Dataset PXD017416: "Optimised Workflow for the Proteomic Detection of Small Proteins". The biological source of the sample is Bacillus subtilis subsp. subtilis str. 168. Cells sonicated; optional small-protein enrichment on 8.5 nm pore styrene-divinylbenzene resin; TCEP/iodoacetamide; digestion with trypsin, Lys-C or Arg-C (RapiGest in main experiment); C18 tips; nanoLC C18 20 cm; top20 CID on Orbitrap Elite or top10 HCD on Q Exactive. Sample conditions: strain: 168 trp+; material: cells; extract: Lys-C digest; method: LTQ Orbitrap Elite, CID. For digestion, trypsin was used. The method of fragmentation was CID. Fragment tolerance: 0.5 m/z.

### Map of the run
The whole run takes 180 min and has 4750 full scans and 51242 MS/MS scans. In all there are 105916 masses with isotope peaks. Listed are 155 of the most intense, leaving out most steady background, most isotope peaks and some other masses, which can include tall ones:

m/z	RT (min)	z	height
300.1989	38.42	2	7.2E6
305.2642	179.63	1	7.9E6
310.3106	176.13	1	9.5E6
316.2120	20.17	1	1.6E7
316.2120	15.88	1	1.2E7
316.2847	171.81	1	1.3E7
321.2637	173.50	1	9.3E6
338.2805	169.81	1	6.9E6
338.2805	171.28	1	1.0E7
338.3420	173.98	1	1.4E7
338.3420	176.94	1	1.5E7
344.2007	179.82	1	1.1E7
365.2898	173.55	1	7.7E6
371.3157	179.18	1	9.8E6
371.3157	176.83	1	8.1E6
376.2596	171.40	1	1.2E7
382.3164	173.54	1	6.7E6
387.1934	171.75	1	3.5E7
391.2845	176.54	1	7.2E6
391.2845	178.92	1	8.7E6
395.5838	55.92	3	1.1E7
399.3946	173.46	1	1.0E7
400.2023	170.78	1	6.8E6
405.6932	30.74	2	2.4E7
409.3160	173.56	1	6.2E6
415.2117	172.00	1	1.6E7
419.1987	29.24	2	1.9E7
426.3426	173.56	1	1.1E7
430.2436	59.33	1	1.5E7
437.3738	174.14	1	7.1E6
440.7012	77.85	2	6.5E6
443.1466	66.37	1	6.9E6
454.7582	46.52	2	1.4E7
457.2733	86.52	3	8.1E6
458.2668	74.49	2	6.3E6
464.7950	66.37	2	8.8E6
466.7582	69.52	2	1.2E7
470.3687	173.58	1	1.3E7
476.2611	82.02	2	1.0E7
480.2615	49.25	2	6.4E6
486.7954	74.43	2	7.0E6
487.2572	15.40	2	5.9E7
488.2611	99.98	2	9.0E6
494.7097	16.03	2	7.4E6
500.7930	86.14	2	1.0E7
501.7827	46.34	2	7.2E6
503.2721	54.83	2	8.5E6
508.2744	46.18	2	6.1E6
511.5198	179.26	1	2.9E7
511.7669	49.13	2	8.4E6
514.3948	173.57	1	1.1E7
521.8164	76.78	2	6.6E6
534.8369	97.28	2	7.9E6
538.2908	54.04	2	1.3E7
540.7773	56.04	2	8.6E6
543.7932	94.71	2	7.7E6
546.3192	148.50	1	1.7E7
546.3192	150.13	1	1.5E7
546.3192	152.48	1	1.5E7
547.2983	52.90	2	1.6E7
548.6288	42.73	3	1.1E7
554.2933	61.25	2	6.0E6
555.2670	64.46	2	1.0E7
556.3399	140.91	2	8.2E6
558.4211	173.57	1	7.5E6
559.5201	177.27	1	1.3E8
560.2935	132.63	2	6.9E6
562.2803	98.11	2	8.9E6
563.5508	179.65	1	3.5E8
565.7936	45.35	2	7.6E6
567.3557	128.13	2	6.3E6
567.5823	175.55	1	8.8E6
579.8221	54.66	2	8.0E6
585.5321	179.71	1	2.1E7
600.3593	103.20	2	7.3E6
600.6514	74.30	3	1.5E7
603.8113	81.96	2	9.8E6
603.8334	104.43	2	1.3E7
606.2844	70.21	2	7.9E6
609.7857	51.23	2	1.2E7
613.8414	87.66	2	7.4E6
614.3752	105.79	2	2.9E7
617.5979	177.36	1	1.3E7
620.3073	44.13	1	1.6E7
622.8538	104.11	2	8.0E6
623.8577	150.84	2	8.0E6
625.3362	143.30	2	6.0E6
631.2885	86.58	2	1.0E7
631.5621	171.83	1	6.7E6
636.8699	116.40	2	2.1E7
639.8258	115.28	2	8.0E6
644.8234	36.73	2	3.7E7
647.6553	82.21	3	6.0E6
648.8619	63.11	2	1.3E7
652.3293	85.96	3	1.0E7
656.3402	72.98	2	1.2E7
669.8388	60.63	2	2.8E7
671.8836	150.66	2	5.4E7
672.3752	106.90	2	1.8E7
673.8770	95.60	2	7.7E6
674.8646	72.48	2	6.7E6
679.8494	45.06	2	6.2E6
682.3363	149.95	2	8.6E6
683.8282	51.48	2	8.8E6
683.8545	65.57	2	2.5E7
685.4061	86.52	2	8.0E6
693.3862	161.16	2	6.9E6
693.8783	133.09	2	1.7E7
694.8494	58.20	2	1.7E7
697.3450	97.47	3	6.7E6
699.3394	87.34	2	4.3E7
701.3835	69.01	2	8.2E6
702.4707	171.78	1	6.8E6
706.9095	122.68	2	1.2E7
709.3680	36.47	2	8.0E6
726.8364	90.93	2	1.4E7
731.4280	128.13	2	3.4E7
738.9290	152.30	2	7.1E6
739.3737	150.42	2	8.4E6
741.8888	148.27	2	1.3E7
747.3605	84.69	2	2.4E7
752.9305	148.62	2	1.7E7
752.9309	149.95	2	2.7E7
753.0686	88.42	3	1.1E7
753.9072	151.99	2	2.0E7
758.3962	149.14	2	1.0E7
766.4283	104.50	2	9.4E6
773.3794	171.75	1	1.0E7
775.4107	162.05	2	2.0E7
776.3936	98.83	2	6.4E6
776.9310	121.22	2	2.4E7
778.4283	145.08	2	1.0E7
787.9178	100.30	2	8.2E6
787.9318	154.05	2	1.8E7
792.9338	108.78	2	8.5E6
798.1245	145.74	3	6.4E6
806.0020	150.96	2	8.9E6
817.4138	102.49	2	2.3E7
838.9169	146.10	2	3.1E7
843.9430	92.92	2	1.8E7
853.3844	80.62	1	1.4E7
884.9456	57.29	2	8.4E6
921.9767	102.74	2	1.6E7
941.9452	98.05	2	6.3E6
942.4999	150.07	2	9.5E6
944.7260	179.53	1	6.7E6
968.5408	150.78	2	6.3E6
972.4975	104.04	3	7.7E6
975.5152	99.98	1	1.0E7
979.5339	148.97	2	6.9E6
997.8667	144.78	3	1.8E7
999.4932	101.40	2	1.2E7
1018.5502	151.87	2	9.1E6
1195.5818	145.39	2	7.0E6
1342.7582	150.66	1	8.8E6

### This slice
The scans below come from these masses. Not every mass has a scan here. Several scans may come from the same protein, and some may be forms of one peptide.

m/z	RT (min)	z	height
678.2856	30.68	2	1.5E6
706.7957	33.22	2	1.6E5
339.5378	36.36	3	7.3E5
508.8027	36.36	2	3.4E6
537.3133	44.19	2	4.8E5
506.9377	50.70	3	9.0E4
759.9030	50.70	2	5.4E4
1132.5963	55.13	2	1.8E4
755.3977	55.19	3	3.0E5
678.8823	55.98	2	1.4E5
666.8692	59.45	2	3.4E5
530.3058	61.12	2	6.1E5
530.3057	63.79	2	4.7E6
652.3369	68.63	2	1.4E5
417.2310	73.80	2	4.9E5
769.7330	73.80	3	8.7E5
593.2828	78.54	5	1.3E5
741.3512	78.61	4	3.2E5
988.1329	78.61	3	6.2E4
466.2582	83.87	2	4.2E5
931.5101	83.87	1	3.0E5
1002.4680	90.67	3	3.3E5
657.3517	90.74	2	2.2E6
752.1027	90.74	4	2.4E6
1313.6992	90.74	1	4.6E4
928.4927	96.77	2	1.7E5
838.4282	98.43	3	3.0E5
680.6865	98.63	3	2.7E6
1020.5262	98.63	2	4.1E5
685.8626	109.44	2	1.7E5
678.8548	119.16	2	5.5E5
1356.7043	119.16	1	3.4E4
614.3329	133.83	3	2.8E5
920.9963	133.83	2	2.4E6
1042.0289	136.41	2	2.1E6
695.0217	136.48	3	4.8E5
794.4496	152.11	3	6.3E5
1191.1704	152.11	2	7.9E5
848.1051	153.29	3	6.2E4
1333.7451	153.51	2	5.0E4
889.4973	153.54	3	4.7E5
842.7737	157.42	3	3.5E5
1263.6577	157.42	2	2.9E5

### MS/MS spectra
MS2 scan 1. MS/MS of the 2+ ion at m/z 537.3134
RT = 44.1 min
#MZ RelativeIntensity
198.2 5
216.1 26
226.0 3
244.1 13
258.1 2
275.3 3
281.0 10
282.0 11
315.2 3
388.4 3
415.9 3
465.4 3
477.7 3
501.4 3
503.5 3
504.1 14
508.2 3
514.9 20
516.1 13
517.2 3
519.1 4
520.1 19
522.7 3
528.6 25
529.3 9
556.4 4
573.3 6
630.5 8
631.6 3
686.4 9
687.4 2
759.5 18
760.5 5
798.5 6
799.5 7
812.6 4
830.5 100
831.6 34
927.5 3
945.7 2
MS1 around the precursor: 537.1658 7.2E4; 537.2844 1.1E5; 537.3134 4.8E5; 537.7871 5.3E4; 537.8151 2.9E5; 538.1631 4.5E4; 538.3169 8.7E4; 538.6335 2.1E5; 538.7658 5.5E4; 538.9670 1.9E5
Leading candidate: (cam)-SVAEEIIKK [70%]
Protein: Elongation factor G (fusA, P80868), if the peptide is right
Fragment matches:
m/z 216.1: a2
m/z 244.1: b2
m/z 275.3: y2
m/z 315.2: b3
m/z 388.4: y3
m/z 415.9: y7²⁺
m/z 465.4: y8²⁺
m/z 501.4: y4
m/z 528.6: precursor-H2O²⁺
m/z 573.3: b5
m/z 630.5: y5
m/z 631.6: y5 iso1
m/z 686.4: b6
m/z 687.4: b6 iso1
m/z 759.5: y6
m/z 760.5: y6 iso1
m/z 799.5: b7
m/z 812.6: y7-H2O
m/z 830.5: y7
m/z 831.6: y7 iso1
m/z 927.5: b8

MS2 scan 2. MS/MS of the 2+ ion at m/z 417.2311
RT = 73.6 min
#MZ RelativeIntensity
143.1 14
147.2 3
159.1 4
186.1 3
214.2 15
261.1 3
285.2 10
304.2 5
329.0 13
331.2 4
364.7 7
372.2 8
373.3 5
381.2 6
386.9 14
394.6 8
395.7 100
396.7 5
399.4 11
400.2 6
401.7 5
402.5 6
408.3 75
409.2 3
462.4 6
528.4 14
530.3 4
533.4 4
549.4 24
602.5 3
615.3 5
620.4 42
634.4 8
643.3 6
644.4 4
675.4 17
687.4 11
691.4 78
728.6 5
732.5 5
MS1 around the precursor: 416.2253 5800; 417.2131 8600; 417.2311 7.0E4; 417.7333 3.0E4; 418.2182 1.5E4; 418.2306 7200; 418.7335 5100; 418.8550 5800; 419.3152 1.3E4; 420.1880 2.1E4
Leading candidate: (carb)-VAASMALK [80%]
Protein: Elongation factor G (fusA, P80868), if the peptide is right
Fragment matches:
m/z 143.1: b1
m/z 147.2: y1
m/z 186.1: a2
m/z 214.2: b2
m/z 285.2: b3
m/z 331.2: y3
m/z 372.2: b4
m/z 408.3: precursor-H2O²⁺
m/z 462.4: y4
m/z 549.4: y5
m/z 602.5: y6-H2O
m/z 620.4: y6
m/z 687.4: b7
m/z 691.4: y7

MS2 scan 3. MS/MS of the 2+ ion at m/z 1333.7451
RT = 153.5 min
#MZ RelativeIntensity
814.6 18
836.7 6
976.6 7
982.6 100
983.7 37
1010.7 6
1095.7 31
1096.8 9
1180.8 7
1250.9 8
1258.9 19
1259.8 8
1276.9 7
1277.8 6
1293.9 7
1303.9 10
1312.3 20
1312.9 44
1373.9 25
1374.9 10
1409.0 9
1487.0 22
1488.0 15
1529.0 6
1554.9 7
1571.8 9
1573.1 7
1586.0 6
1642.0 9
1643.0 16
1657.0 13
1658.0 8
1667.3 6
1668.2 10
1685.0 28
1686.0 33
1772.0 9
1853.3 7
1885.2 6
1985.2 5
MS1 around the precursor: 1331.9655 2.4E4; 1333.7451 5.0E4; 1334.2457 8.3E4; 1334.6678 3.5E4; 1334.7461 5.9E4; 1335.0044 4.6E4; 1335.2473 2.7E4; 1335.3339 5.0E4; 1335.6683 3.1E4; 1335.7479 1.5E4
Leading candidate: (carb)-NKGVQLVLDAVLDYLPAPTDVAAIK [25%]
Protein: Elongation factor G (fusA, P80868), if the peptide is right
Fragment matches:
m/z 814.6: y8
m/z 982.6: y10
m/z 983.7: y10 iso1
m/z 1010.7: b9
m/z 1095.7: y11
m/z 1096.8: y11 iso1
m/z 1180.8: b11
m/z 1258.9: y12
m/z 1259.8: y12 iso1
m/z 1276.9: b12-NH3
m/z 1277.8: b12-NH3 iso1
m/z 1293.9: b12
m/z 1373.9: y13
m/z 1374.9: y13 iso1
m/z 1409.0: b13
m/z 1487.0: y14
m/z 1488.0: y14 iso1
m/z 1554.9: b14-NH3
m/z 1571.8: b14
m/z 1586.0: y15
m/z 1657.0: y16
m/z 1658.0: y16 iso1
m/z 1667.3: b15-H2O
m/z 1668.2: b15-NH3
m/z 1685.0: b15
m/z 1686.0: b15 iso1
m/z 1772.0: y17
m/z 1853.3: b17
m/z 1885.2: y18

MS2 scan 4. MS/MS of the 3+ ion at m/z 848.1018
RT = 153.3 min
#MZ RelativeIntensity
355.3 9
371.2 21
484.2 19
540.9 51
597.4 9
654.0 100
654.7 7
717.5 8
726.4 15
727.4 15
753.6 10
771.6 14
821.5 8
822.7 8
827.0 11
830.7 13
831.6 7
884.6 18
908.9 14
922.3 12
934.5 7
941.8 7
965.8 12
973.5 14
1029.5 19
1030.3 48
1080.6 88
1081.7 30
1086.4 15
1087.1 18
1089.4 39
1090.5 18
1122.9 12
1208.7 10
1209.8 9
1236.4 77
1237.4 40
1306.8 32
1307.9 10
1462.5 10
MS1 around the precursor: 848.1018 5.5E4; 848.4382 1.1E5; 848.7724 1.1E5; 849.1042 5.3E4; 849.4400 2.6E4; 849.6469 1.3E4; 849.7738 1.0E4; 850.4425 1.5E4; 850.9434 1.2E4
Leading candidate: (carb)-DLVILESM(ox)EFPEPVIDVAIEPK [40%]
Protein: Elongation factor G (fusA, P80868), if the peptide is right
Fragment matches:
m/z 371.2: b3
m/z 484.2: b4
m/z 540.9: y10²⁺
m/z 597.4: b5
m/z 654.0: y12²⁺
m/z 726.4: b6
m/z 771.6: y7 or b13-H2O²⁺
m/z 884.6: y8
m/z 908.9: y16²⁺
m/z 973.5: y17²⁺
m/z 1029.5: b18²⁺
m/z 1030.3: y18²⁺
m/z 1080.6: y10
m/z 1081.7: y10 iso1
m/z 1086.4: y19²⁺
m/z 1089.4: b9
m/z 1090.5: b9 iso1
m/z 1236.4: b10
m/z 1237.4: b10 iso1
m/z 1306.8: y12
m/z 1307.9: y12 iso1
m/z 1462.5: b12

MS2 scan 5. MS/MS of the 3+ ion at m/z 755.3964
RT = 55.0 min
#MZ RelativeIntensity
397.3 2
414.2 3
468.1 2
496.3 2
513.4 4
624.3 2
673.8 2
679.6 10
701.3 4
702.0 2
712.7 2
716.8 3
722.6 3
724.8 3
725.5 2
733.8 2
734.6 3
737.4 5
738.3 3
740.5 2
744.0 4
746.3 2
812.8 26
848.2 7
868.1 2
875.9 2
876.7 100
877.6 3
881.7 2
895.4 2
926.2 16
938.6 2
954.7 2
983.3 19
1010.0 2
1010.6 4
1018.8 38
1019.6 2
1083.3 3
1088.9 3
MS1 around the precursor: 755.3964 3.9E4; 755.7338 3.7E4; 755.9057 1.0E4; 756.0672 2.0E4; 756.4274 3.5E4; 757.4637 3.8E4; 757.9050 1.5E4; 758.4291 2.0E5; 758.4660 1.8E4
Leading candidate: VEANVGAPQVAYRETFRTGAK [90%]
Protein: Elongation factor G (fusA, P80868)
Fragment matches:
m/z 414.2: b4
m/z 496.3: b5-NH3
m/z 513.4: b5
m/z 679.6: y6
m/z 812.8: y14²⁺
m/z 848.2: y15²⁺
m/z 876.7: y16²⁺
m/z 926.2: y17²⁺
m/z 983.3: y18²⁺
m/z 1018.8: y19²⁺
m/z 1083.3: y20²⁺

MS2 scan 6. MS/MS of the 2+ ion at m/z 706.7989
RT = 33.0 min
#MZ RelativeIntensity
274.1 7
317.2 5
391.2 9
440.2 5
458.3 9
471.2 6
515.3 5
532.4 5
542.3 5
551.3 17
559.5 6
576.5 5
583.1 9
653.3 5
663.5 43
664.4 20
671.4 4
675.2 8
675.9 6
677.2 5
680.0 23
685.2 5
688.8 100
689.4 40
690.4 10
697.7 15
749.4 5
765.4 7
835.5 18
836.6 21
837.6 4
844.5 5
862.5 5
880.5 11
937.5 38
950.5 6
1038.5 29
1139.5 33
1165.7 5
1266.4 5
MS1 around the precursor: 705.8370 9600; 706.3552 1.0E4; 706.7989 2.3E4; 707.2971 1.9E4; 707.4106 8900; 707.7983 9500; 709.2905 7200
Leading candidate: (cam)-DTTTGDTLC(cam)DEK [65%] / D(cam)TTTGDTLC(cam)DEK [5%]
The fragments leave the site open.
Protein: Elongation factor G (fusA, P80868), if the peptide is right
Fragment matches, taking the likeliest candidate:
m/z 274.1: b2
m/z 391.2: y3
m/z 458.3: b4-H2O
m/z 515.3: b5-H2O
m/z 551.3: y4
m/z 664.4: y5
m/z 697.7: precursor-H2O²⁺
m/z 749.4: b7
m/z 765.4: y6
m/z 844.5: b8-H2O
m/z 862.5: b8
m/z 880.5: y7
m/z 937.5: y8
m/z 1038.5: y9
m/z 1139.5: y10
m/z 1266.4: b11

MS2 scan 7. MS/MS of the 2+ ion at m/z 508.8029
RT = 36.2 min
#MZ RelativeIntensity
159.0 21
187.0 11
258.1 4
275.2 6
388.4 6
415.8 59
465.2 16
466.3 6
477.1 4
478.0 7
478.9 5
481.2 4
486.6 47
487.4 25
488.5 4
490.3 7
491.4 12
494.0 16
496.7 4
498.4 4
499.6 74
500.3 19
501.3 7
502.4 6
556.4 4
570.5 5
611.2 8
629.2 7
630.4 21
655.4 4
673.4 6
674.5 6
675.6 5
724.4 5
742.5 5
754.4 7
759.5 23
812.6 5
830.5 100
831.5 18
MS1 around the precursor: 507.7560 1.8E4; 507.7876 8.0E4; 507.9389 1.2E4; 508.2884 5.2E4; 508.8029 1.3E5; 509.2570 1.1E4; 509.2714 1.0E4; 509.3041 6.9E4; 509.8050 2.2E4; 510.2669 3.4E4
Leading candidate: SVAEEIIKK [99%]
Protein: Elongation factor G (fusA, P80868)
Fragment matches:
m/z 159.0: a2
m/z 187.0: b2
m/z 258.1: b3
m/z 275.2: y2
m/z 388.4: y3
m/z 415.8: y7²⁺
m/z 465.2: y8²⁺
m/z 499.6: precursor-H2O²⁺
m/z 611.2: b6-H2O
m/z 629.2: b6
m/z 630.4: y5
m/z 724.4: b7-H2O
m/z 759.5: y6
m/z 830.5: y7
m/z 831.5: y7 iso1

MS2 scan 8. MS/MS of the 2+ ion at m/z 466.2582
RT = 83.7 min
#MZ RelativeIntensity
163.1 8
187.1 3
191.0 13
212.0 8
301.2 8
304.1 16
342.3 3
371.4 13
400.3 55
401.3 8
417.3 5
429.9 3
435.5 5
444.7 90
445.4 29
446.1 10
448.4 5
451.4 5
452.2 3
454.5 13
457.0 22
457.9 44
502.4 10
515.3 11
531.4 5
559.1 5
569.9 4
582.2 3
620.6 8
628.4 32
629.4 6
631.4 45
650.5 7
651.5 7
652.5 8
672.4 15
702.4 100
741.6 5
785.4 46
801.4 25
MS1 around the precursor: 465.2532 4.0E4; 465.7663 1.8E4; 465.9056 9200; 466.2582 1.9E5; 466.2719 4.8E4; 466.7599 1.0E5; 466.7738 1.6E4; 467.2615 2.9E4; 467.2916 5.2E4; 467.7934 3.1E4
Leading candidate: (carb)-SVAEEIIK [90%]
Protein: Elongation factor G (fusA, P80868)
Fragment matches:
m/z 212.0: b2-H2O
m/z 301.2: b3
m/z 502.4: y4
m/z 631.4: y5
m/z 672.4: b6
m/z 702.4: y6
m/z 785.4: b7
m/z 801.4: y7

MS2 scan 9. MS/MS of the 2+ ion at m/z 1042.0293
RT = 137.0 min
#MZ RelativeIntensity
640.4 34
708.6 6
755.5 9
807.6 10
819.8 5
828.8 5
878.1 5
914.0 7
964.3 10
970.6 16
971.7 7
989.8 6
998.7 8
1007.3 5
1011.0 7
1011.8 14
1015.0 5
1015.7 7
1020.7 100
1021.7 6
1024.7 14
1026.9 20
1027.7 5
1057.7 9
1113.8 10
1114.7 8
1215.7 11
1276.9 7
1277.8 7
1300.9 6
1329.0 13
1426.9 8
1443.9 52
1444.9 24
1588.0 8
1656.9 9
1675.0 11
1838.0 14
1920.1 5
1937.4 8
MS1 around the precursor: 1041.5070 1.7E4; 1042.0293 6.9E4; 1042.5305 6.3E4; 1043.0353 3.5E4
Leading candidate: (carb)-LTFFRVYSGTLDSGSYVK [85%]
Protein: Elongation factor G (fusA, P80868)
Fragment matches:
m/z 640.4: y6
m/z 708.6: b5
m/z 755.5: y7
m/z 807.6: b6
m/z 964.3: y17²⁺
m/z 970.6: b7
m/z 971.7: b7 iso1
m/z 1026.9: y10
m/z 1027.7: y10 iso1
m/z 1057.7: b8
m/z 1113.8: y11
m/z 1215.7: b10
m/z 1276.9: y12
m/z 1277.8: y12 iso1
m/z 1300.9: a11
m/z 1329.0: b11
m/z 1426.9: b12-NH3
m/z 1443.9: b12
m/z 1444.9: b12 iso1
m/z 1588.0: b14
m/z 1656.9: b15-H2O
m/z 1675.0: b15
m/z 1838.0: b16
m/z 1920.1: b17-NH3

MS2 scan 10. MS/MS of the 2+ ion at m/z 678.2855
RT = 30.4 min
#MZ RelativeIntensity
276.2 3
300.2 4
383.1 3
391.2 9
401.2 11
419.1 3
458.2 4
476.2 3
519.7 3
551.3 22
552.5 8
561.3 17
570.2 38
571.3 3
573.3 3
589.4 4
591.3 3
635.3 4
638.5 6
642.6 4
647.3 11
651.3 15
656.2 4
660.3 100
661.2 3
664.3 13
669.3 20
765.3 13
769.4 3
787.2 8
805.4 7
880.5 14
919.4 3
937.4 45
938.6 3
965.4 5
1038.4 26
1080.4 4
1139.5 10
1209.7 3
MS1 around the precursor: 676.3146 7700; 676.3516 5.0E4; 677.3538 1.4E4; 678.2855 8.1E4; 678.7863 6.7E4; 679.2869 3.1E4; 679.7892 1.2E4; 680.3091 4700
Leading candidate: DTTTGDTLC(cam)DEK [99%]
Protein: Elongation factor G (fusA, P80868)
Fragment matches:
m/z 276.2: y2
m/z 300.2: b3-H2O
m/z 383.1: y6²⁺
m/z 391.2: y3
m/z 401.2: b4-H2O
m/z 419.1: b4
m/z 458.2: b5-H2O
m/z 476.2: b5
m/z 519.7: y9²⁺
m/z 551.3: y4
m/z 561.3: y10-H2O²⁺
m/z 570.2: y10²⁺
m/z 573.3: b6-H2O
m/z 591.3: b6
m/z 647.3: y5-NH3
m/z 664.3: y5
m/z 669.3: precursor-H2O²⁺
m/z 765.3: y6
m/z 787.2: b8-H2O
m/z 805.4: b8
m/z 880.5: y7
m/z 919.4: y8-H2O
m/z 937.4: y8
m/z 938.6: y8 iso1
m/z 965.4: b9
m/z 1038.4: y9
m/z 1080.4: b10
m/z 1139.5: y10

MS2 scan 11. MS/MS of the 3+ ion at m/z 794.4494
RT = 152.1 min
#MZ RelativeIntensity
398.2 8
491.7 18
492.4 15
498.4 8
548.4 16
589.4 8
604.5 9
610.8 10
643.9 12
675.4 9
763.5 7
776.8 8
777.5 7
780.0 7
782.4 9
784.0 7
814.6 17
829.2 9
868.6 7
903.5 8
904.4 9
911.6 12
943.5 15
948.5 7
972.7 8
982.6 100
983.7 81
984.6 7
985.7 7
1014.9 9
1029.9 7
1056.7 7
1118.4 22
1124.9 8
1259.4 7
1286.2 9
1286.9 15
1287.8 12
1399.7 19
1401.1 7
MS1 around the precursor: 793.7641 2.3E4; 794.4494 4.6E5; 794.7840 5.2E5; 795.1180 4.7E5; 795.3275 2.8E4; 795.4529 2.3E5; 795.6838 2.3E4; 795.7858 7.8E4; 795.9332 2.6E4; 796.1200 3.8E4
Leading candidate: GVQLVLDAVLDYLPAPTDVAAIK [90%]
Protein: Elongation factor G (fusA, P80868)
Fragment matches:
m/z 398.2: b4
m/z 491.7: y10²⁺
m/z 548.4: y11²⁺
m/z 643.9: b12²⁺
m/z 814.6: y8
m/z 829.2: y16²⁺
m/z 868.6: y9-NH3
m/z 943.5: y18²⁺
m/z 982.6: y10
m/z 1118.4: b22²⁺
m/z 1286.9: b12
m/z 1287.8: b12 iso1
m/z 1399.7: b13

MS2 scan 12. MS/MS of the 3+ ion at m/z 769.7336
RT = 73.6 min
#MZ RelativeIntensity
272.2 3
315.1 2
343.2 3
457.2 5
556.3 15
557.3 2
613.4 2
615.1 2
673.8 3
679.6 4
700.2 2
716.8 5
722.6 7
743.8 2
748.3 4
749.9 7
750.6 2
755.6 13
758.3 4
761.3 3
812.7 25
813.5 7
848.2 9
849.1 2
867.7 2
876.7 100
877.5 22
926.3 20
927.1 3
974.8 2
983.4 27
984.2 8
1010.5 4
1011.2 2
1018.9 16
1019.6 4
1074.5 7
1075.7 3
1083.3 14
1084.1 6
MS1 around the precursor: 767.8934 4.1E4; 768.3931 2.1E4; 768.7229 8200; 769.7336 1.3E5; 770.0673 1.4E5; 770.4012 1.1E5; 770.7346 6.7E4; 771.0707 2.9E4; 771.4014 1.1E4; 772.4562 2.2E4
Relative to scan 5, the neutral mass is about 43.01 Da heavier. Recurring here: scan 5's y14²⁺, y15²⁺, y16²⁺, y17²⁺, y18²⁺, y19²⁺ and y20²⁺. Moved by the same mass: scan 5's b4 to 457.2, b5 to 556.3.
Leading candidate: (carb)-VEANVGAPQVAYRETFRTGAK [90%]
Protein: Elongation factor G (fusA, P80868)
Fragment matches:
m/z 272.2: b2
m/z 315.1: a3
m/z 343.2: b3
m/z 457.2: b4
m/z 556.3: b5
m/z 557.3: b5 iso1
m/z 613.4: b6
m/z 615.1: y10²⁺
m/z 755.6: b14-H2O²⁺ or y13-NH3²⁺
m/z 812.7: y14²⁺
m/z 848.2: y15²⁺
m/z 876.7: y16²⁺
m/z 926.3: y17²⁺
m/z 983.4: y18²⁺
m/z 1018.9: y19²⁺
m/z 1083.3: y20²⁺

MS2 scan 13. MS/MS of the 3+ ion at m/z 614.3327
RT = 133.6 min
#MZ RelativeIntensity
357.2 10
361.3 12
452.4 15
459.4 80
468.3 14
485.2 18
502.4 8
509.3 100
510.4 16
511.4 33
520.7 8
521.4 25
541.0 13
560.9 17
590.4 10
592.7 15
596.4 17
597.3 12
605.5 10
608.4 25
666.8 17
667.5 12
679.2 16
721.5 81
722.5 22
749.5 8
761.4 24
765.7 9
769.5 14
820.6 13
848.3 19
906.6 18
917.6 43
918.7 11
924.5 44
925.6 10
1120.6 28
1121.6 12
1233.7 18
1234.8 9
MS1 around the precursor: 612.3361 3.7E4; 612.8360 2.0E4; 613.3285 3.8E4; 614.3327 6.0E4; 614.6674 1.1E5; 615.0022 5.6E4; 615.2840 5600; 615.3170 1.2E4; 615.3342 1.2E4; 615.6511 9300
Leading candidate: GTLNVEFYPVLVGSAFK [99%]
Protein: Elongation factor G (fusA, P80868)
Fragment matches:
m/z 361.3: y7²⁺
m/z 452.4: y4
m/z 459.4: y9²⁺
m/z 468.3: b5-NH3
m/z 485.2: b5
m/z 502.4: b9-H2O²⁺
m/z 509.3: y5
m/z 510.4: y5 iso1
m/z 511.4: b9²⁺
m/z 541.0: y10²⁺
m/z 560.9: b10²⁺
m/z 590.4: y6-H2O
m/z 596.4: b6-H2O
m/z 605.5: y11-H2O²⁺
m/z 608.4: y6
m/z 666.8: b12²⁺
m/z 679.2: y12²⁺
m/z 721.5: y7
m/z 722.5: y7 iso1
m/z 761.4: b7
m/z 820.6: y8
m/z 848.3: b16²⁺
m/z 917.6: y9
m/z 918.7: y9 iso1
m/z 924.5: b8
m/z 925.6: b8 iso1
m/z 1120.6: b10
m/z 1121.6: b10 iso1
m/z 1233.7: b11
m/z 1234.8: b11 iso1

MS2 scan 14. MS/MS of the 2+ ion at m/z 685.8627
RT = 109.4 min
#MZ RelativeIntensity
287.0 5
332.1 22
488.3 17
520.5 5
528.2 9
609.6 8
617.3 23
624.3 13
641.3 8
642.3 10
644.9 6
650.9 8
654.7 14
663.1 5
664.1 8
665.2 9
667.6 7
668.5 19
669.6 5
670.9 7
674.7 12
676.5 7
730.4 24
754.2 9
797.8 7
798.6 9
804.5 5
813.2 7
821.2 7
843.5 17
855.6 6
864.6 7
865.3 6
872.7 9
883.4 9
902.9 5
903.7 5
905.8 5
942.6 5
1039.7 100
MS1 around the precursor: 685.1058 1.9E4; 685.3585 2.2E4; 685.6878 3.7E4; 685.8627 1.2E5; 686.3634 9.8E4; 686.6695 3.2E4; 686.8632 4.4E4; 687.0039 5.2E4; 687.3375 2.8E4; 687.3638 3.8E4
Leading candidate: (cam)-C(cam)NPVLLEPIMK [70%]
Protein: Elongation factor G (fusA, P80868), if the peptide is right
Fragment matches:
m/z 332.1: b2
m/z 488.3: y4
m/z 520.5: y9²⁺
m/z 528.2: b4
m/z 617.3: y5
m/z 624.3: b5-NH3
m/z 641.3: b5
m/z 730.4: y6
m/z 754.2: b6
m/z 843.5: y7
m/z 883.4: b7
m/z 942.6: y8
m/z 1039.7: y9

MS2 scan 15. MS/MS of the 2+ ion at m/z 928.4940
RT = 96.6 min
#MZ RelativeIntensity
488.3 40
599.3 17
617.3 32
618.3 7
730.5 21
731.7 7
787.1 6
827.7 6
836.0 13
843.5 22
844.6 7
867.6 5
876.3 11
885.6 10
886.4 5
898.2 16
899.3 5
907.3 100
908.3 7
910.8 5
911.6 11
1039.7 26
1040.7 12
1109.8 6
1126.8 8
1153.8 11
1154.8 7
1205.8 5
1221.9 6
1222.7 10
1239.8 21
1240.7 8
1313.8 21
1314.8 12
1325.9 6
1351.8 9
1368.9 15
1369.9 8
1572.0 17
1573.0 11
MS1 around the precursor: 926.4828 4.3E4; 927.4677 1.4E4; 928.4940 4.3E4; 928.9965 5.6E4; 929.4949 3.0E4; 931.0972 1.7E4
Leading candidate: NAVSK(carb)C(cam)NPVLLEPIMK [90%]
Protein: Elongation factor G (fusA, P80868)
Fragment matches:
m/z 488.3: y4
m/z 599.3: y5-H2O
m/z 617.3: y5
m/z 618.3: y5 iso1
m/z 730.5: y6
m/z 731.7: y6 iso1
m/z 836.0: y14²⁺
m/z 843.5: y7
m/z 844.6: y7 iso1
m/z 1039.7: y9
m/z 1040.7: y9 iso1
m/z 1109.8: b10-NH3
m/z 1126.8: b10
m/z 1153.8: y10
m/z 1154.8: y10 iso1
m/z 1221.9: b11-H2O
m/z 1222.7: b11-NH3
m/z 1239.8: b11
m/z 1240.7: b11 iso1
m/z 1313.8: y11
m/z 1314.8: y11 iso1
m/z 1351.8: b12-NH3
m/z 1368.9: b12
m/z 1369.9: b12 iso1
m/z 1572.0: y13
m/z 1573.0: y13 iso1

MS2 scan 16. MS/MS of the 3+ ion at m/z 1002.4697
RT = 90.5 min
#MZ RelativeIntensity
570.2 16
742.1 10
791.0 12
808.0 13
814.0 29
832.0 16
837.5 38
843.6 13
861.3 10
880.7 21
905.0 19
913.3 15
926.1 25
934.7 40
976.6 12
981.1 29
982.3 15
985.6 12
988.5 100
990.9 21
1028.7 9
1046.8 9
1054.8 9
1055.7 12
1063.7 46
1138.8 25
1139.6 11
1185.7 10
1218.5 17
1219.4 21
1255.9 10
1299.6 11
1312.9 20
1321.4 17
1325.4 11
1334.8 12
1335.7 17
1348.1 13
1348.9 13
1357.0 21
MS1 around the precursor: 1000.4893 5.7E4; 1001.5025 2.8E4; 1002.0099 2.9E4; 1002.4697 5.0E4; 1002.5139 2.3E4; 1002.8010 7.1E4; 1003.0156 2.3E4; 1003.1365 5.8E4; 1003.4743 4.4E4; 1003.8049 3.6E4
Leading candidate: (carb)-GTRPDTNEEIERHSSDEEPFSALAFK [35%]
Protein: Elongation factor G (fusA, P80868), if the peptide is right
Fragment matches:
m/z 570.2: b5 or y10²⁺
m/z 742.1: b19³⁺
m/z 791.0: b20³⁺
m/z 861.3: y15²⁺
m/z 880.7: y8
m/z 905.0: b24³⁺
m/z 934.7: b16²⁺
m/z 1046.8: y18²⁺
m/z 1063.7: b18²⁺
m/z 1138.8: y10
m/z 1185.7: b20²⁺
m/z 1218.5: y21²⁺
m/z 1321.4: b23²⁺
m/z 1357.0: b24²⁺

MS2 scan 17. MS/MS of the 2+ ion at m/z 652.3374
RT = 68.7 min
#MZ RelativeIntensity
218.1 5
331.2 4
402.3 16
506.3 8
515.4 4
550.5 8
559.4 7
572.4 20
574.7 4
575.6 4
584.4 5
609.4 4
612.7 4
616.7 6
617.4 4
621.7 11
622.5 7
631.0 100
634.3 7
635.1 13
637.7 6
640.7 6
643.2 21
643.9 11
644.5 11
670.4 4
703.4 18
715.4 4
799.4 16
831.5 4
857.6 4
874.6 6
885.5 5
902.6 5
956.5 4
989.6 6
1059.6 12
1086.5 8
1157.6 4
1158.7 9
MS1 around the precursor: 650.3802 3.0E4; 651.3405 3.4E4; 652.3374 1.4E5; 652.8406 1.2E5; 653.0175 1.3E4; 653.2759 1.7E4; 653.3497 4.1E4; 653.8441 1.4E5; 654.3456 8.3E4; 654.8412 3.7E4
Leading candidate: ADQDK(carb)MGIALAK [90%]
Protein: Elongation factor G (fusA, P80868)
Fragment matches:
m/z 218.1: y2
m/z 331.2: y3
m/z 402.3: y4
m/z 515.4: y5
m/z 550.5: y10-H2O²⁺
m/z 559.4: y10²⁺
m/z 572.4: y6
m/z 584.4: b5-NH3
m/z 643.2: precursor-H2O²⁺
m/z 703.4: y7
m/z 715.4: b6-NH3
m/z 857.6: y8-NH3
m/z 874.6: y8
m/z 885.5: b8-NH3
m/z 902.6: b8
m/z 956.5: b9-NH3
m/z 989.6: y9
m/z 1086.5: b10
m/z 1157.6: b11

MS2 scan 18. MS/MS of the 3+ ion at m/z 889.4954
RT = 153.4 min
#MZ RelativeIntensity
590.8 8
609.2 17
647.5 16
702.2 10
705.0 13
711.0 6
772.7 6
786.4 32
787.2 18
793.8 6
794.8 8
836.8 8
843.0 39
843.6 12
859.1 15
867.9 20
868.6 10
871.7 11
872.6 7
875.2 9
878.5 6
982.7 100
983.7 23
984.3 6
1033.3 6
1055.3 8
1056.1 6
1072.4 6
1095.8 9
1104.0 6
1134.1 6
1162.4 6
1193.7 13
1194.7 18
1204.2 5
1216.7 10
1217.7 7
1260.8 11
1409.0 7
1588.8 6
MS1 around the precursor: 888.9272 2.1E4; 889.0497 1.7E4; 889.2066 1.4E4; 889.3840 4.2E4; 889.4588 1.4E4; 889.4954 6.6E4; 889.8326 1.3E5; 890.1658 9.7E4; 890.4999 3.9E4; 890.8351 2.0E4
Leading candidate: (carb)-NKGVQLVLDAVLDYLPAPTDVAAIK [25%]
Protein: Elongation factor G (fusA, P80868), if the peptide is right
Fragment matches:
m/z 647.5: b12²⁺
m/z 705.0: b13²⁺
m/z 786.4: b14²⁺
m/z 793.8: y15²⁺
m/z 843.0: b15²⁺
m/z 982.7: y10
m/z 983.7: y10 iso1
m/z 1095.8: y11
m/z 1204.2: b23²⁺
m/z 1260.8: b24²⁺
m/z 1409.0: b13

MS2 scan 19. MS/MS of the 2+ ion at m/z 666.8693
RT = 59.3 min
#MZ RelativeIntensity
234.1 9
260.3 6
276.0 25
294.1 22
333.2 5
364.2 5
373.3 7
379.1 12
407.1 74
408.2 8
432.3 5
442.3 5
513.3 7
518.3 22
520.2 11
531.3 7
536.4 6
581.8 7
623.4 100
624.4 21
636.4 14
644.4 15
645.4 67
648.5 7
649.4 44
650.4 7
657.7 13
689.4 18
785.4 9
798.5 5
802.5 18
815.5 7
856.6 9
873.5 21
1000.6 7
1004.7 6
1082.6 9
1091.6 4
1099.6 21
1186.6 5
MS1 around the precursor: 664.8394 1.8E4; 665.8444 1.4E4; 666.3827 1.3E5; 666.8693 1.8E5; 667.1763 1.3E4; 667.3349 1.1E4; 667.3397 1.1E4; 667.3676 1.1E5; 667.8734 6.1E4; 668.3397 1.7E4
Leading candidate: VAASMALK(carb)NAVSK [90%]
Protein: Elongation factor G (fusA, P80868)
Fragment matches:
m/z 234.1: y2
m/z 333.2: y3
m/z 432.3: a5
m/z 442.3: b5-H2O
m/z 513.3: b6-H2O
m/z 518.3: y5
m/z 531.3: b6
m/z 581.8: y11²⁺
m/z 644.4: b7
m/z 657.7: precursor-H2O²⁺
m/z 689.4: y6
m/z 785.4: y7-NH3
m/z 798.5: b8-NH3
m/z 802.5: y7
m/z 815.5: b8
m/z 856.6: y8-NH3
m/z 873.5: y8
m/z 1000.6: b10
m/z 1004.7: y9
m/z 1082.6: b11-NH3
m/z 1091.6: y10
m/z 1099.6: b11
m/z 1186.6: b12

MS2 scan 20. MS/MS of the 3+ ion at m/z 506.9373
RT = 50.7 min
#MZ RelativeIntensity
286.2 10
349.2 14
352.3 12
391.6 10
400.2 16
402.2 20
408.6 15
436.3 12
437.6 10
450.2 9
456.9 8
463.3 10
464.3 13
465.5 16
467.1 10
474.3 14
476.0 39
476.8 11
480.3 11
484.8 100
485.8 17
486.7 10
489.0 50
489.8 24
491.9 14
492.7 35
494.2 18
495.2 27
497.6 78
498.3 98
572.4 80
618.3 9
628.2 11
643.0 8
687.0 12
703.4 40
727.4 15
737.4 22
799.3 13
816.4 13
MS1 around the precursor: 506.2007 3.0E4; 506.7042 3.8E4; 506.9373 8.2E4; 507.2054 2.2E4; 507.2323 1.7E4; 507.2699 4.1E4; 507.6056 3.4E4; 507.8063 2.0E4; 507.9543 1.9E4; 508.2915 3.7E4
Leading candidate: SKADQDK(carb)MGIALAK [40%]
Protein: Elongation factor G (fusA, P80868), if the peptide is right
Fragment matches:
m/z 352.3: y7²⁺
m/z 402.2: b4 or y4
m/z 408.6: b7²⁺
m/z 474.3: b8²⁺
m/z 495.2: y9²⁺
m/z 498.3: y5-NH3
m/z 572.4: y6
m/z 628.2: b6-NH3
m/z 687.0: b13²⁺
m/z 703.4: y7
m/z 816.4: b7

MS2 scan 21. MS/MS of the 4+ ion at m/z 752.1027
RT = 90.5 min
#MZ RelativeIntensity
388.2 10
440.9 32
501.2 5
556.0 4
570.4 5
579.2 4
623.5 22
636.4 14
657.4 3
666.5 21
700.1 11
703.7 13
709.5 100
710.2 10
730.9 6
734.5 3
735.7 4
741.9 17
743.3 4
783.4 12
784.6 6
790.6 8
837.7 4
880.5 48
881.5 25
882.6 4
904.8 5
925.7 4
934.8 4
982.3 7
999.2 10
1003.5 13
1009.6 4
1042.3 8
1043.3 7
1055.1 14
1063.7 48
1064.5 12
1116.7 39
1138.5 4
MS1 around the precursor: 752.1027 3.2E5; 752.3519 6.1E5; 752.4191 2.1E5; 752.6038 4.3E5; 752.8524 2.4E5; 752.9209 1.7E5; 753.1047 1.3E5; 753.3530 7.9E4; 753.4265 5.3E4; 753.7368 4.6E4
Leading candidate: (carb)-GTRPDTNEEIERHSSDEEPFSALAFK [30%]
Protein: Elongation factor G (fusA, P80868), if the peptide is right
Fragment matches:
m/z 440.9: y8²⁺
m/z 570.4: b5
m/z 623.5: b16³⁺
m/z 636.4: y6
m/z 666.5: b17³⁺
m/z 709.5: b18³⁺
m/z 741.9: b19³⁺
m/z 783.4: y7
m/z 784.6: y7 iso1
m/z 880.5: y8
m/z 881.5: y8 iso1
m/z 982.3: y17²⁺
m/z 999.2: b17²⁺
m/z 1009.6: y9
m/z 1063.7: b18²⁺

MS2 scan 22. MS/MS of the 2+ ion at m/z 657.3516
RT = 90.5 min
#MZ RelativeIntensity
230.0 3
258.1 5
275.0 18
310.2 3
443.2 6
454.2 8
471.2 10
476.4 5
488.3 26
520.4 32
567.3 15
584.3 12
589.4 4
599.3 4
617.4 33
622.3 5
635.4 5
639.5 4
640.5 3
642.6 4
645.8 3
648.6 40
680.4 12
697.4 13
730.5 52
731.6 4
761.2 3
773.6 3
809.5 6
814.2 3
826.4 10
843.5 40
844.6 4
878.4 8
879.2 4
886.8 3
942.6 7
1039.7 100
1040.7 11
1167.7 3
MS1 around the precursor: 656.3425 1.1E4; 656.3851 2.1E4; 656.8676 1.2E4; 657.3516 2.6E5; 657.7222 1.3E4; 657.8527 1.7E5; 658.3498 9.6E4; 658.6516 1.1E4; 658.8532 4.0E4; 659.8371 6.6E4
Relative to scan 15, this peptide measures about 542.28 Da lighter. Recurring here: scan 15's y4, y5, y6, y7 and y9. Shifted by that mass: that scan's b10 to 584.3 (b5 here), b11 to 697.4 (b6 here), b12 to 826.4 (b7 here).
Leading candidate: C(cam)NPVLLEPIMK [99%]
Protein: Elongation factor G (fusA, P80868)
Fragment matches:
m/z 258.1: b2-NH3
m/z 275.0: b2
m/z 443.2: a4
m/z 454.2: b4-NH3
m/z 471.2: b4
m/z 488.3: y4
m/z 520.4: y9²⁺
m/z 567.3: b5-NH3
m/z 584.3: b5
m/z 599.3: y5-H2O
m/z 617.4: y5
m/z 648.6: precursor-H2O²⁺
m/z 680.4: b6-NH3
m/z 697.4: b6
m/z 730.5: y6
m/z 731.6: y6 iso1
m/z 809.5: b7-NH3
m/z 826.4: b7
m/z 843.5: y7
m/z 844.6: y7 iso1
m/z 942.6: y8
m/z 1039.7: y9
m/z 1040.7: y9 iso1
m/z 1167.7: b10

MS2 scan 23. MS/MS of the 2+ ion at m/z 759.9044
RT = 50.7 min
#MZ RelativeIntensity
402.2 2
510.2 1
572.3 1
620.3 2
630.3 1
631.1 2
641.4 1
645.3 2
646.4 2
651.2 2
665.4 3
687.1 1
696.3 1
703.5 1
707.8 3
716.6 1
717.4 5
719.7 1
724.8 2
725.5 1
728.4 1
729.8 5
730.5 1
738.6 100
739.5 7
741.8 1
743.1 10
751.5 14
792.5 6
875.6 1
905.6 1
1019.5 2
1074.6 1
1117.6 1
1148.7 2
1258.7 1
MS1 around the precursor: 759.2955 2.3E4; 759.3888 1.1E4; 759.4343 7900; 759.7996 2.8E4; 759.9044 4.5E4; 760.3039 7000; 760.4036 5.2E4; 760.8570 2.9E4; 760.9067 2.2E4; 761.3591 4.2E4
Leading candidate: (carb)-SKADQDKMGIALAK [15%] / SK(carb)ADQDKMGIALAK [10%] / SKADQDK(carb)MGIALAK [10%] / SKADQDKMGIALAK(carb) [5%]
The fragments leave the site open.
Protein: Elongation factor G (fusA, P80868), if the peptide is right
Fragment matches, taking the likeliest candidate:
m/z 402.2: y4

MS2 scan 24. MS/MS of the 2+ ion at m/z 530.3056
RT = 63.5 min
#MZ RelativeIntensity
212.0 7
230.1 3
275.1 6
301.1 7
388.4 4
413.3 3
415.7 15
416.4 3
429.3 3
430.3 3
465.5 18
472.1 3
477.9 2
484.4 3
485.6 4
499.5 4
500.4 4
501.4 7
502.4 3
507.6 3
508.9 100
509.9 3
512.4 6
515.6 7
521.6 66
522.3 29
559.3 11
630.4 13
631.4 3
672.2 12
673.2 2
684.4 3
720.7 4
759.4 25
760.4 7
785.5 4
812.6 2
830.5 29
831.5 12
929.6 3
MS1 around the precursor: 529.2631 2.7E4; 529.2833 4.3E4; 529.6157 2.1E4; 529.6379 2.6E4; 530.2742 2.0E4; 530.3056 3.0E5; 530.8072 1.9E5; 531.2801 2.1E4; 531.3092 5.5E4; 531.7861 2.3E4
Against scan 7, this peptide measures about 43.01 Da heavier. Shared peaks include that scan's y2, y3, y5, y6, y7, y7²⁺ and y8²⁺. Shifted by that mass: scan 7's b2 to 230.1, b3 to 301.1, b6 to 672.2.
Leading candidate: (carb)-SVAEEIIKK [90%]
Protein: Elongation factor G (fusA, P80868)
Fragment matches:
m/z 212.0: b2-H2O
m/z 230.1: b2
m/z 275.1: y2
m/z 301.1: b3
m/z 388.4: y3
m/z 415.7: y7²⁺
m/z 430.3: b4
m/z 465.5: y8²⁺
m/z 484.4: y4-NH3
m/z 501.4: y4
m/z 502.4: y4 iso1
m/z 521.6: precursor-H2O²⁺
m/z 522.3: precursor-NH3²⁺
m/z 559.3: b5
m/z 630.4: y5
m/z 631.4: y5 iso1
m/z 672.2: b6
m/z 673.2: b6 iso1
m/z 759.4: y6
m/z 760.4: y6 iso1
m/z 785.5: b7
m/z 812.6: y7-H2O
m/z 830.5: y7
m/z 831.5: y7 iso1
m/z 929.6: y8

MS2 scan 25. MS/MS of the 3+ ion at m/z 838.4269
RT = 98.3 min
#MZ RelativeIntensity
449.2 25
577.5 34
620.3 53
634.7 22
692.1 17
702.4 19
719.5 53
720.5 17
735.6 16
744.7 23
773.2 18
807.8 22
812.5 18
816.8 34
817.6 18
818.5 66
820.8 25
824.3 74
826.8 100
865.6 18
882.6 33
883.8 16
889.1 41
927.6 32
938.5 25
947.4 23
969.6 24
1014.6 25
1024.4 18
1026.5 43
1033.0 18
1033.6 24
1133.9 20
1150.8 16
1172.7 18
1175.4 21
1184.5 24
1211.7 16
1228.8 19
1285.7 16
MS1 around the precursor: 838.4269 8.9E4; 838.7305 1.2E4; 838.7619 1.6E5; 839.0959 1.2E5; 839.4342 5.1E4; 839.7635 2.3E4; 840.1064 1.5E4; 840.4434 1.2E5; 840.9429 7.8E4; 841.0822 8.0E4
Leading candidate: LTFFRVYSGTLDSGSYVK(carb)NSTK [90%]
Protein: Elongation factor G (fusA, P80868)
Fragment matches:
m/z 449.2: y4
m/z 620.3: y5
m/z 692.1: b12-H2O²⁺
m/z 702.4: y6-NH3
m/z 719.5: y6
m/z 720.5: y6 iso1
m/z 735.6: b13-H2O²⁺
m/z 744.7: b13²⁺
m/z 773.2: b14²⁺
m/z 816.8: b15²⁺
m/z 865.6: y7-NH3
m/z 882.6: y7
m/z 889.1: b16-H2O²⁺
m/z 927.6: b7
m/z 938.5: b17-H2O²⁺
m/z 969.6: y8
m/z 1014.6: b8
m/z 1026.5: y9
m/z 1033.0: b18²⁺
m/z 1133.9: b20²⁺
m/z 1172.7: b10
m/z 1175.4: b21-H2O²⁺
m/z 1184.5: b21²⁺
m/z 1211.7: y11-NH3
m/z 1228.8: y11
m/z 1285.7: b11

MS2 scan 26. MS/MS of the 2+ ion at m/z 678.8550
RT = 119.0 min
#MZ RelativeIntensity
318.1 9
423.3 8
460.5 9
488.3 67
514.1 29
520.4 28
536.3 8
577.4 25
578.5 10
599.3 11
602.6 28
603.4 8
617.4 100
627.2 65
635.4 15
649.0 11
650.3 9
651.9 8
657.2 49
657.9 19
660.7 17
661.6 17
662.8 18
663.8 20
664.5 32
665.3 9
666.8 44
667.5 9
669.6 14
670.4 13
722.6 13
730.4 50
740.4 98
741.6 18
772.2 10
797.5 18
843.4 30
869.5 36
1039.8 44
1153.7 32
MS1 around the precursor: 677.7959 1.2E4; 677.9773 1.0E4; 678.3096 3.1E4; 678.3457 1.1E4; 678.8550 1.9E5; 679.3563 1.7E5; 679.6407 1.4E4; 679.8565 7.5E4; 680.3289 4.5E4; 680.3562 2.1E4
Against scan 22, the neutral mass is about 43.01 Da heavier. Shared peaks include scan 22's y4, y5, y6, y7, y9 and y9²⁺. Moved by the same mass: that scan's b2 to 318.1, b4 to 514.1, b5 to 627.2, b6 to 740.4, b7 to 869.5.
Leading candidate: (carb)-C(cam)NPVLLEPIMK [90%]
Protein: Elongation factor G (fusA, P80868)
Fragment matches:
m/z 318.1: b2
m/z 488.3: y4
m/z 514.1: b4
m/z 520.4: y9²⁺
m/z 577.4: y10²⁺
m/z 599.3: y5-H2O or a5
m/z 617.4: y5
m/z 627.2: b5
m/z 730.4: y6
m/z 740.4: b6
m/z 741.6: b6 iso1
m/z 843.4: y7
m/z 869.5: b7
m/z 1039.8: y9
m/z 1153.7: y10

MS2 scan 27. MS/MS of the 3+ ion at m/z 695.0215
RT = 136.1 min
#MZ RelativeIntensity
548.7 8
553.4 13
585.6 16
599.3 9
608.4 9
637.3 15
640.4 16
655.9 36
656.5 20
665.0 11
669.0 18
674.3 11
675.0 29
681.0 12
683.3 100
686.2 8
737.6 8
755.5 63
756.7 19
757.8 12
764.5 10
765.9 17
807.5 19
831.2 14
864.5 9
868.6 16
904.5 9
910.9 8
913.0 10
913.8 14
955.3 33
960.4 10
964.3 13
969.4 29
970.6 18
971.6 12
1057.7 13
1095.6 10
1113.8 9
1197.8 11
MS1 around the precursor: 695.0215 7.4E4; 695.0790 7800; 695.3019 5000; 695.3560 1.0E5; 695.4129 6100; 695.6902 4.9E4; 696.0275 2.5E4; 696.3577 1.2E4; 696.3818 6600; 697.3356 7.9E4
Same neutral mass as scan 9, in a different charge state. Shared peaks include scan 9's b6, b8, y6, y7, y11 and y17²⁺.
Leading candidate: (carb)-LTFFRVYSGTLDSGSYVK [80%]
Protein: Elongation factor G (fusA, P80868), if the peptide is right
Fragment matches:
m/z 553.4: y5
m/z 608.4: b10²⁺
m/z 640.4: y6
m/z 655.9: b11-H2O²⁺
m/z 665.0: b11²⁺
m/z 755.5: y7
m/z 756.7: y7 iso1
m/z 765.9: b13²⁺
m/z 807.5: b6
m/z 868.6: y8
m/z 913.8: y16²⁺
m/z 964.3: y17²⁺
m/z 1057.7: b8
m/z 1095.6: y11-H2O
m/z 1113.8: y11

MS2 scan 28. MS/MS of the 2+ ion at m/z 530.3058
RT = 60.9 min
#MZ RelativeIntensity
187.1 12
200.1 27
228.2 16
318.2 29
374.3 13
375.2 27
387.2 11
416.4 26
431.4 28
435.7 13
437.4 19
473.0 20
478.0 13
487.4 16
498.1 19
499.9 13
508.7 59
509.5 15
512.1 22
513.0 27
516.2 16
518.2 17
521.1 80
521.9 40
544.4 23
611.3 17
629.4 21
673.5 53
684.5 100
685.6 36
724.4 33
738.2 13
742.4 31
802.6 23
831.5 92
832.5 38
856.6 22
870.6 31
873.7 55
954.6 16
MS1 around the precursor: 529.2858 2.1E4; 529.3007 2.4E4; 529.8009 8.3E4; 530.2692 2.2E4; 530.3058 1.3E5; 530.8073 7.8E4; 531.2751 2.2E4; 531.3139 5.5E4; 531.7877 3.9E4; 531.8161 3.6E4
Leading candidate: unassigned

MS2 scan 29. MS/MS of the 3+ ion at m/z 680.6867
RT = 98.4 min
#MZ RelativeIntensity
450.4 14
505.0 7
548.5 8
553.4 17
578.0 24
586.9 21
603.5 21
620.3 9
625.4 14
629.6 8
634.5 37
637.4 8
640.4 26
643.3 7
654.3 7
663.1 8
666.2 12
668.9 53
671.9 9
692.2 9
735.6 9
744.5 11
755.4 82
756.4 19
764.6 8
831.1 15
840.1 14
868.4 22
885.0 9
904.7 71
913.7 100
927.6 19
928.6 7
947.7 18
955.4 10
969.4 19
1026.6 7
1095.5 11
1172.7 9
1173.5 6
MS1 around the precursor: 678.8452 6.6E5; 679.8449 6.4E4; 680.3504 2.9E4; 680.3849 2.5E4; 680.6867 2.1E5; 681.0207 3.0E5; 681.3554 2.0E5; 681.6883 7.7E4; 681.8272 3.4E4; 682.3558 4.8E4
Compared with scan 9, this peptide measures about 43.01 Da lighter. The peaks in common include that scan's y6, y7 and y10. Shifted by that mass: that scan's b7 to 927.6, b10 to 1172.7.
Leading candidate: LTFFRVYSGTLDSGSYVK [99%]
Protein: Elongation factor G (fusA, P80868)
Fragment matches:
m/z 553.4: y5
m/z 578.0: b10-H2O²⁺
m/z 586.9: b10²⁺
m/z 634.5: b11-H2O²⁺
m/z 640.4: y6
m/z 735.6: b13-H2O²⁺
m/z 744.5: b13²⁺
m/z 755.4: y7
m/z 756.4: y7 iso1
m/z 831.1: y15-H2O²⁺
m/z 840.1: y15²⁺
m/z 868.4: y8
m/z 904.7: y16-H2O²⁺
m/z 913.7: y16²⁺
m/z 927.6: b7
m/z 928.6: b7 iso1
m/z 947.7: b17²⁺
m/z 969.4: y9
m/z 1026.6: y10
m/z 1095.5: y11-H2O
m/z 1172.7: b10
m/z 1173.5: b10 iso1

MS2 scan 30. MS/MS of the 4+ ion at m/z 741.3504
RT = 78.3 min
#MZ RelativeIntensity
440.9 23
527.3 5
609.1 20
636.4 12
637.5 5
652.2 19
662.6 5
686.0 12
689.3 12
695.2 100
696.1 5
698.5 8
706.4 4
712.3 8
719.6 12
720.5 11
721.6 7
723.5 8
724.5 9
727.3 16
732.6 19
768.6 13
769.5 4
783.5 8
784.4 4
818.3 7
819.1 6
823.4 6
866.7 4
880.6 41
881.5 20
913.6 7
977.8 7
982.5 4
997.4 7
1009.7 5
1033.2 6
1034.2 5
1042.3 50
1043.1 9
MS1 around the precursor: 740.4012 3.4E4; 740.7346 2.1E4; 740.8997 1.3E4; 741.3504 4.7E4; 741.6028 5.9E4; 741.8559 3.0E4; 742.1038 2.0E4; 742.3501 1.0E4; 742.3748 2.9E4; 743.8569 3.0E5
Leading candidate: GTRPDTNEEIERHSSDEEPFSALAFK [90%]
Protein: Elongation factor G (fusA, P80868)
Fragment matches:
m/z 440.9: y8²⁺
m/z 527.3: b5
m/z 609.1: b16³⁺
m/z 636.4: y6
m/z 637.5: y6 iso1
m/z 652.2: b17³⁺
m/z 695.2: b18³⁺
m/z 724.5: b7-H2O
m/z 768.6: b13²⁺
m/z 783.5: y7
m/z 784.4: y7 iso1
m/z 880.6: y8
m/z 881.5: y8 iso1
m/z 1009.7: y9
m/z 1042.3: b18²⁺

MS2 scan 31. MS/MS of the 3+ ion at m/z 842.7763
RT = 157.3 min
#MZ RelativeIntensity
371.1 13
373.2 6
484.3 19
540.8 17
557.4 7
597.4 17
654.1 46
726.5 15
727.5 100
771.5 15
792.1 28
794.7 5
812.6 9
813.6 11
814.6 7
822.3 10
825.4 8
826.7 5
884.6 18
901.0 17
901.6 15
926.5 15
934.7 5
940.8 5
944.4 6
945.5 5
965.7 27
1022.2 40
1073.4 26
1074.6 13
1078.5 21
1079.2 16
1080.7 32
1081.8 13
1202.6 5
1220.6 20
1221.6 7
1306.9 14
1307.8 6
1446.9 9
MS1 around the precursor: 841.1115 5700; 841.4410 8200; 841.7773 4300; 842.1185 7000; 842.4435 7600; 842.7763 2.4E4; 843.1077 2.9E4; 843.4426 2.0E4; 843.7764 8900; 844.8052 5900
Leading candidate: (carb)-DLVILESMEFPEPVIDVAIEPK [85%]
Protein: Elongation factor G (fusA, P80868)
Fragment matches:
m/z 371.1: b3
m/z 373.2: y3
m/z 484.3: b4
m/z 540.8: y10²⁺
m/z 557.4: y5
m/z 597.4: b5
m/z 654.1: y12²⁺
m/z 726.5: b6
m/z 727.5: y13²⁺
m/z 771.5: y7
m/z 792.1: y14²⁺
m/z 822.3: b14²⁺
m/z 884.6: y8
m/z 901.0: y16²⁺
m/z 926.5: b8-H2O
m/z 944.4: b8
m/z 965.7: y17²⁺
m/z 1022.2: y18²⁺
m/z 1073.4: b9
m/z 1074.6: b9 iso1
m/z 1078.5: y19²⁺
m/z 1080.7: y10
m/z 1081.8: y10 iso1
m/z 1202.6: b10-H2O
m/z 1220.6: b10
m/z 1221.6: b10 iso1
m/z 1306.9: y12
m/z 1307.8: y12 iso1
m/z 1446.9: b12

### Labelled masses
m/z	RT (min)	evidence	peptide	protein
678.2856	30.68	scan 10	DTTTGDTLC(cam)DEK	fusA
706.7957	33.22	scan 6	(cam)-DTTTGDTLC(cam)DEK (uncertain)	fusA, if the peptide is right
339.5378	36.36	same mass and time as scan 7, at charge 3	SVAEEIIKK	fusA
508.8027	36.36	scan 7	SVAEEIIKK	fusA
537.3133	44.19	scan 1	(cam)-SVAEEIIKK (uncertain)	fusA, if the peptide is right
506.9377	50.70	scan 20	SKADQDK(carb)MGIALAK (only a guess)	fusA, if the peptide is right
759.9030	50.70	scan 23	(carb)-SKADQDKMGIALAK (only a guess)	fusA, if the peptide is right
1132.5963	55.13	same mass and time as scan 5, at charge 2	VEANVGAPQVAYRETFRTGAK	fusA
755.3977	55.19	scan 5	VEANVGAPQVAYRETFRTGAK	fusA
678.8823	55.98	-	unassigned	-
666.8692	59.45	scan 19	VAASMALK(carb)NAVSK	fusA
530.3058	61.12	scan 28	unassigned	-
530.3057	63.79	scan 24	(carb)-SVAEEIIKK	fusA
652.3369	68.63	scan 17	ADQDK(carb)MGIALAK	fusA
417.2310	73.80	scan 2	(carb)-VAASMALK (uncertain)	fusA, if the peptide is right
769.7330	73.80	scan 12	(carb)-VEANVGAPQVAYRETFRTGAK	fusA
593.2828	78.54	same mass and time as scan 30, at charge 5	GTRPDTNEEIERHSSDEEPFSALAFK	fusA
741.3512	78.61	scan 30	GTRPDTNEEIERHSSDEEPFSALAFK	fusA
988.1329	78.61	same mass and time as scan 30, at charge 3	GTRPDTNEEIERHSSDEEPFSALAFK	fusA
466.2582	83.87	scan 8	(carb)-SVAEEIIK	fusA
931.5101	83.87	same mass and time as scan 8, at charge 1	(carb)-SVAEEIIK	fusA
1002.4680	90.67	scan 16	(carb)-GTRPDTNEEIERHSSDEEPFSALAFK (only a guess)	fusA, if the peptide is right
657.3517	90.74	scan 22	C(cam)NPVLLEPIMK	fusA
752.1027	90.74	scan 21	(carb)-GTRPDTNEEIERHSSDEEPFSALAFK (only a guess)	fusA, if the peptide is right
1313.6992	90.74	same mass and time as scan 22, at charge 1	C(cam)NPVLLEPIMK	fusA
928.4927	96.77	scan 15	NAVSK(carb)C(cam)NPVLLEPIMK	fusA
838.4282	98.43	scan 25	LTFFRVYSGTLDSGSYVK(carb)NSTK	fusA
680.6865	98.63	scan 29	LTFFRVYSGTLDSGSYVK	fusA
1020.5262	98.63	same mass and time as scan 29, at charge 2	LTFFRVYSGTLDSGSYVK	fusA
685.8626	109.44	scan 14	(cam)-C(cam)NPVLLEPIMK (uncertain)	fusA, if the peptide is right
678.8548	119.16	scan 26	(carb)-C(cam)NPVLLEPIMK	fusA
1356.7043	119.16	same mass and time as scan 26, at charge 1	(carb)-C(cam)NPVLLEPIMK	fusA
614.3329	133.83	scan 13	GTLNVEFYPVLVGSAFK	fusA
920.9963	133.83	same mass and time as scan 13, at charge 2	GTLNVEFYPVLVGSAFK	fusA
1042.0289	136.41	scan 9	(carb)-LTFFRVYSGTLDSGSYVK	fusA
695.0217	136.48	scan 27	(carb)-LTFFRVYSGTLDSGSYVK (uncertain)	fusA, if the peptide is right
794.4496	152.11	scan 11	GVQLVLDAVLDYLPAPTDVAAIK	fusA
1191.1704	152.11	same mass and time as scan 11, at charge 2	GVQLVLDAVLDYLPAPTDVAAIK	fusA
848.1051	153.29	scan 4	(carb)-DLVILESM(ox)EFPEPVIDVAIEPK (only a guess)	fusA, if the peptide is right
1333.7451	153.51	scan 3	(carb)-NKGVQLVLDAVLDYLPAPTDVAAIK (only a guess)	fusA, if the peptide is right
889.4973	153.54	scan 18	(carb)-NKGVQLVLDAVLDYLPAPTDVAAIK (only a guess)	fusA, if the peptide is right
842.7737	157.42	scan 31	(carb)-DLVILESMEFPEPVIDVAIEPK	fusA
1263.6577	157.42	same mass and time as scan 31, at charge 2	(carb)-DLVILESMEFPEPVIDVAIEPK	fusA

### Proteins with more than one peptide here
- Scans 5, 7, 8, 9, 10, 11, 12, 13, 15, 17, 19, 22, 24, 25, 26, 29, 30 and 31: 14 peptides of Elongation factor G (fusA, P80868). These scans cover residues 247-263, 266-314, 324-345, 381-414, 417-428, 470-490, 582-605 and 680-688 of its 692 residues. Scans 1, 2, 3, 4, 6, 14, 16, 18, 20, 21, 23 and 27 may belong here too.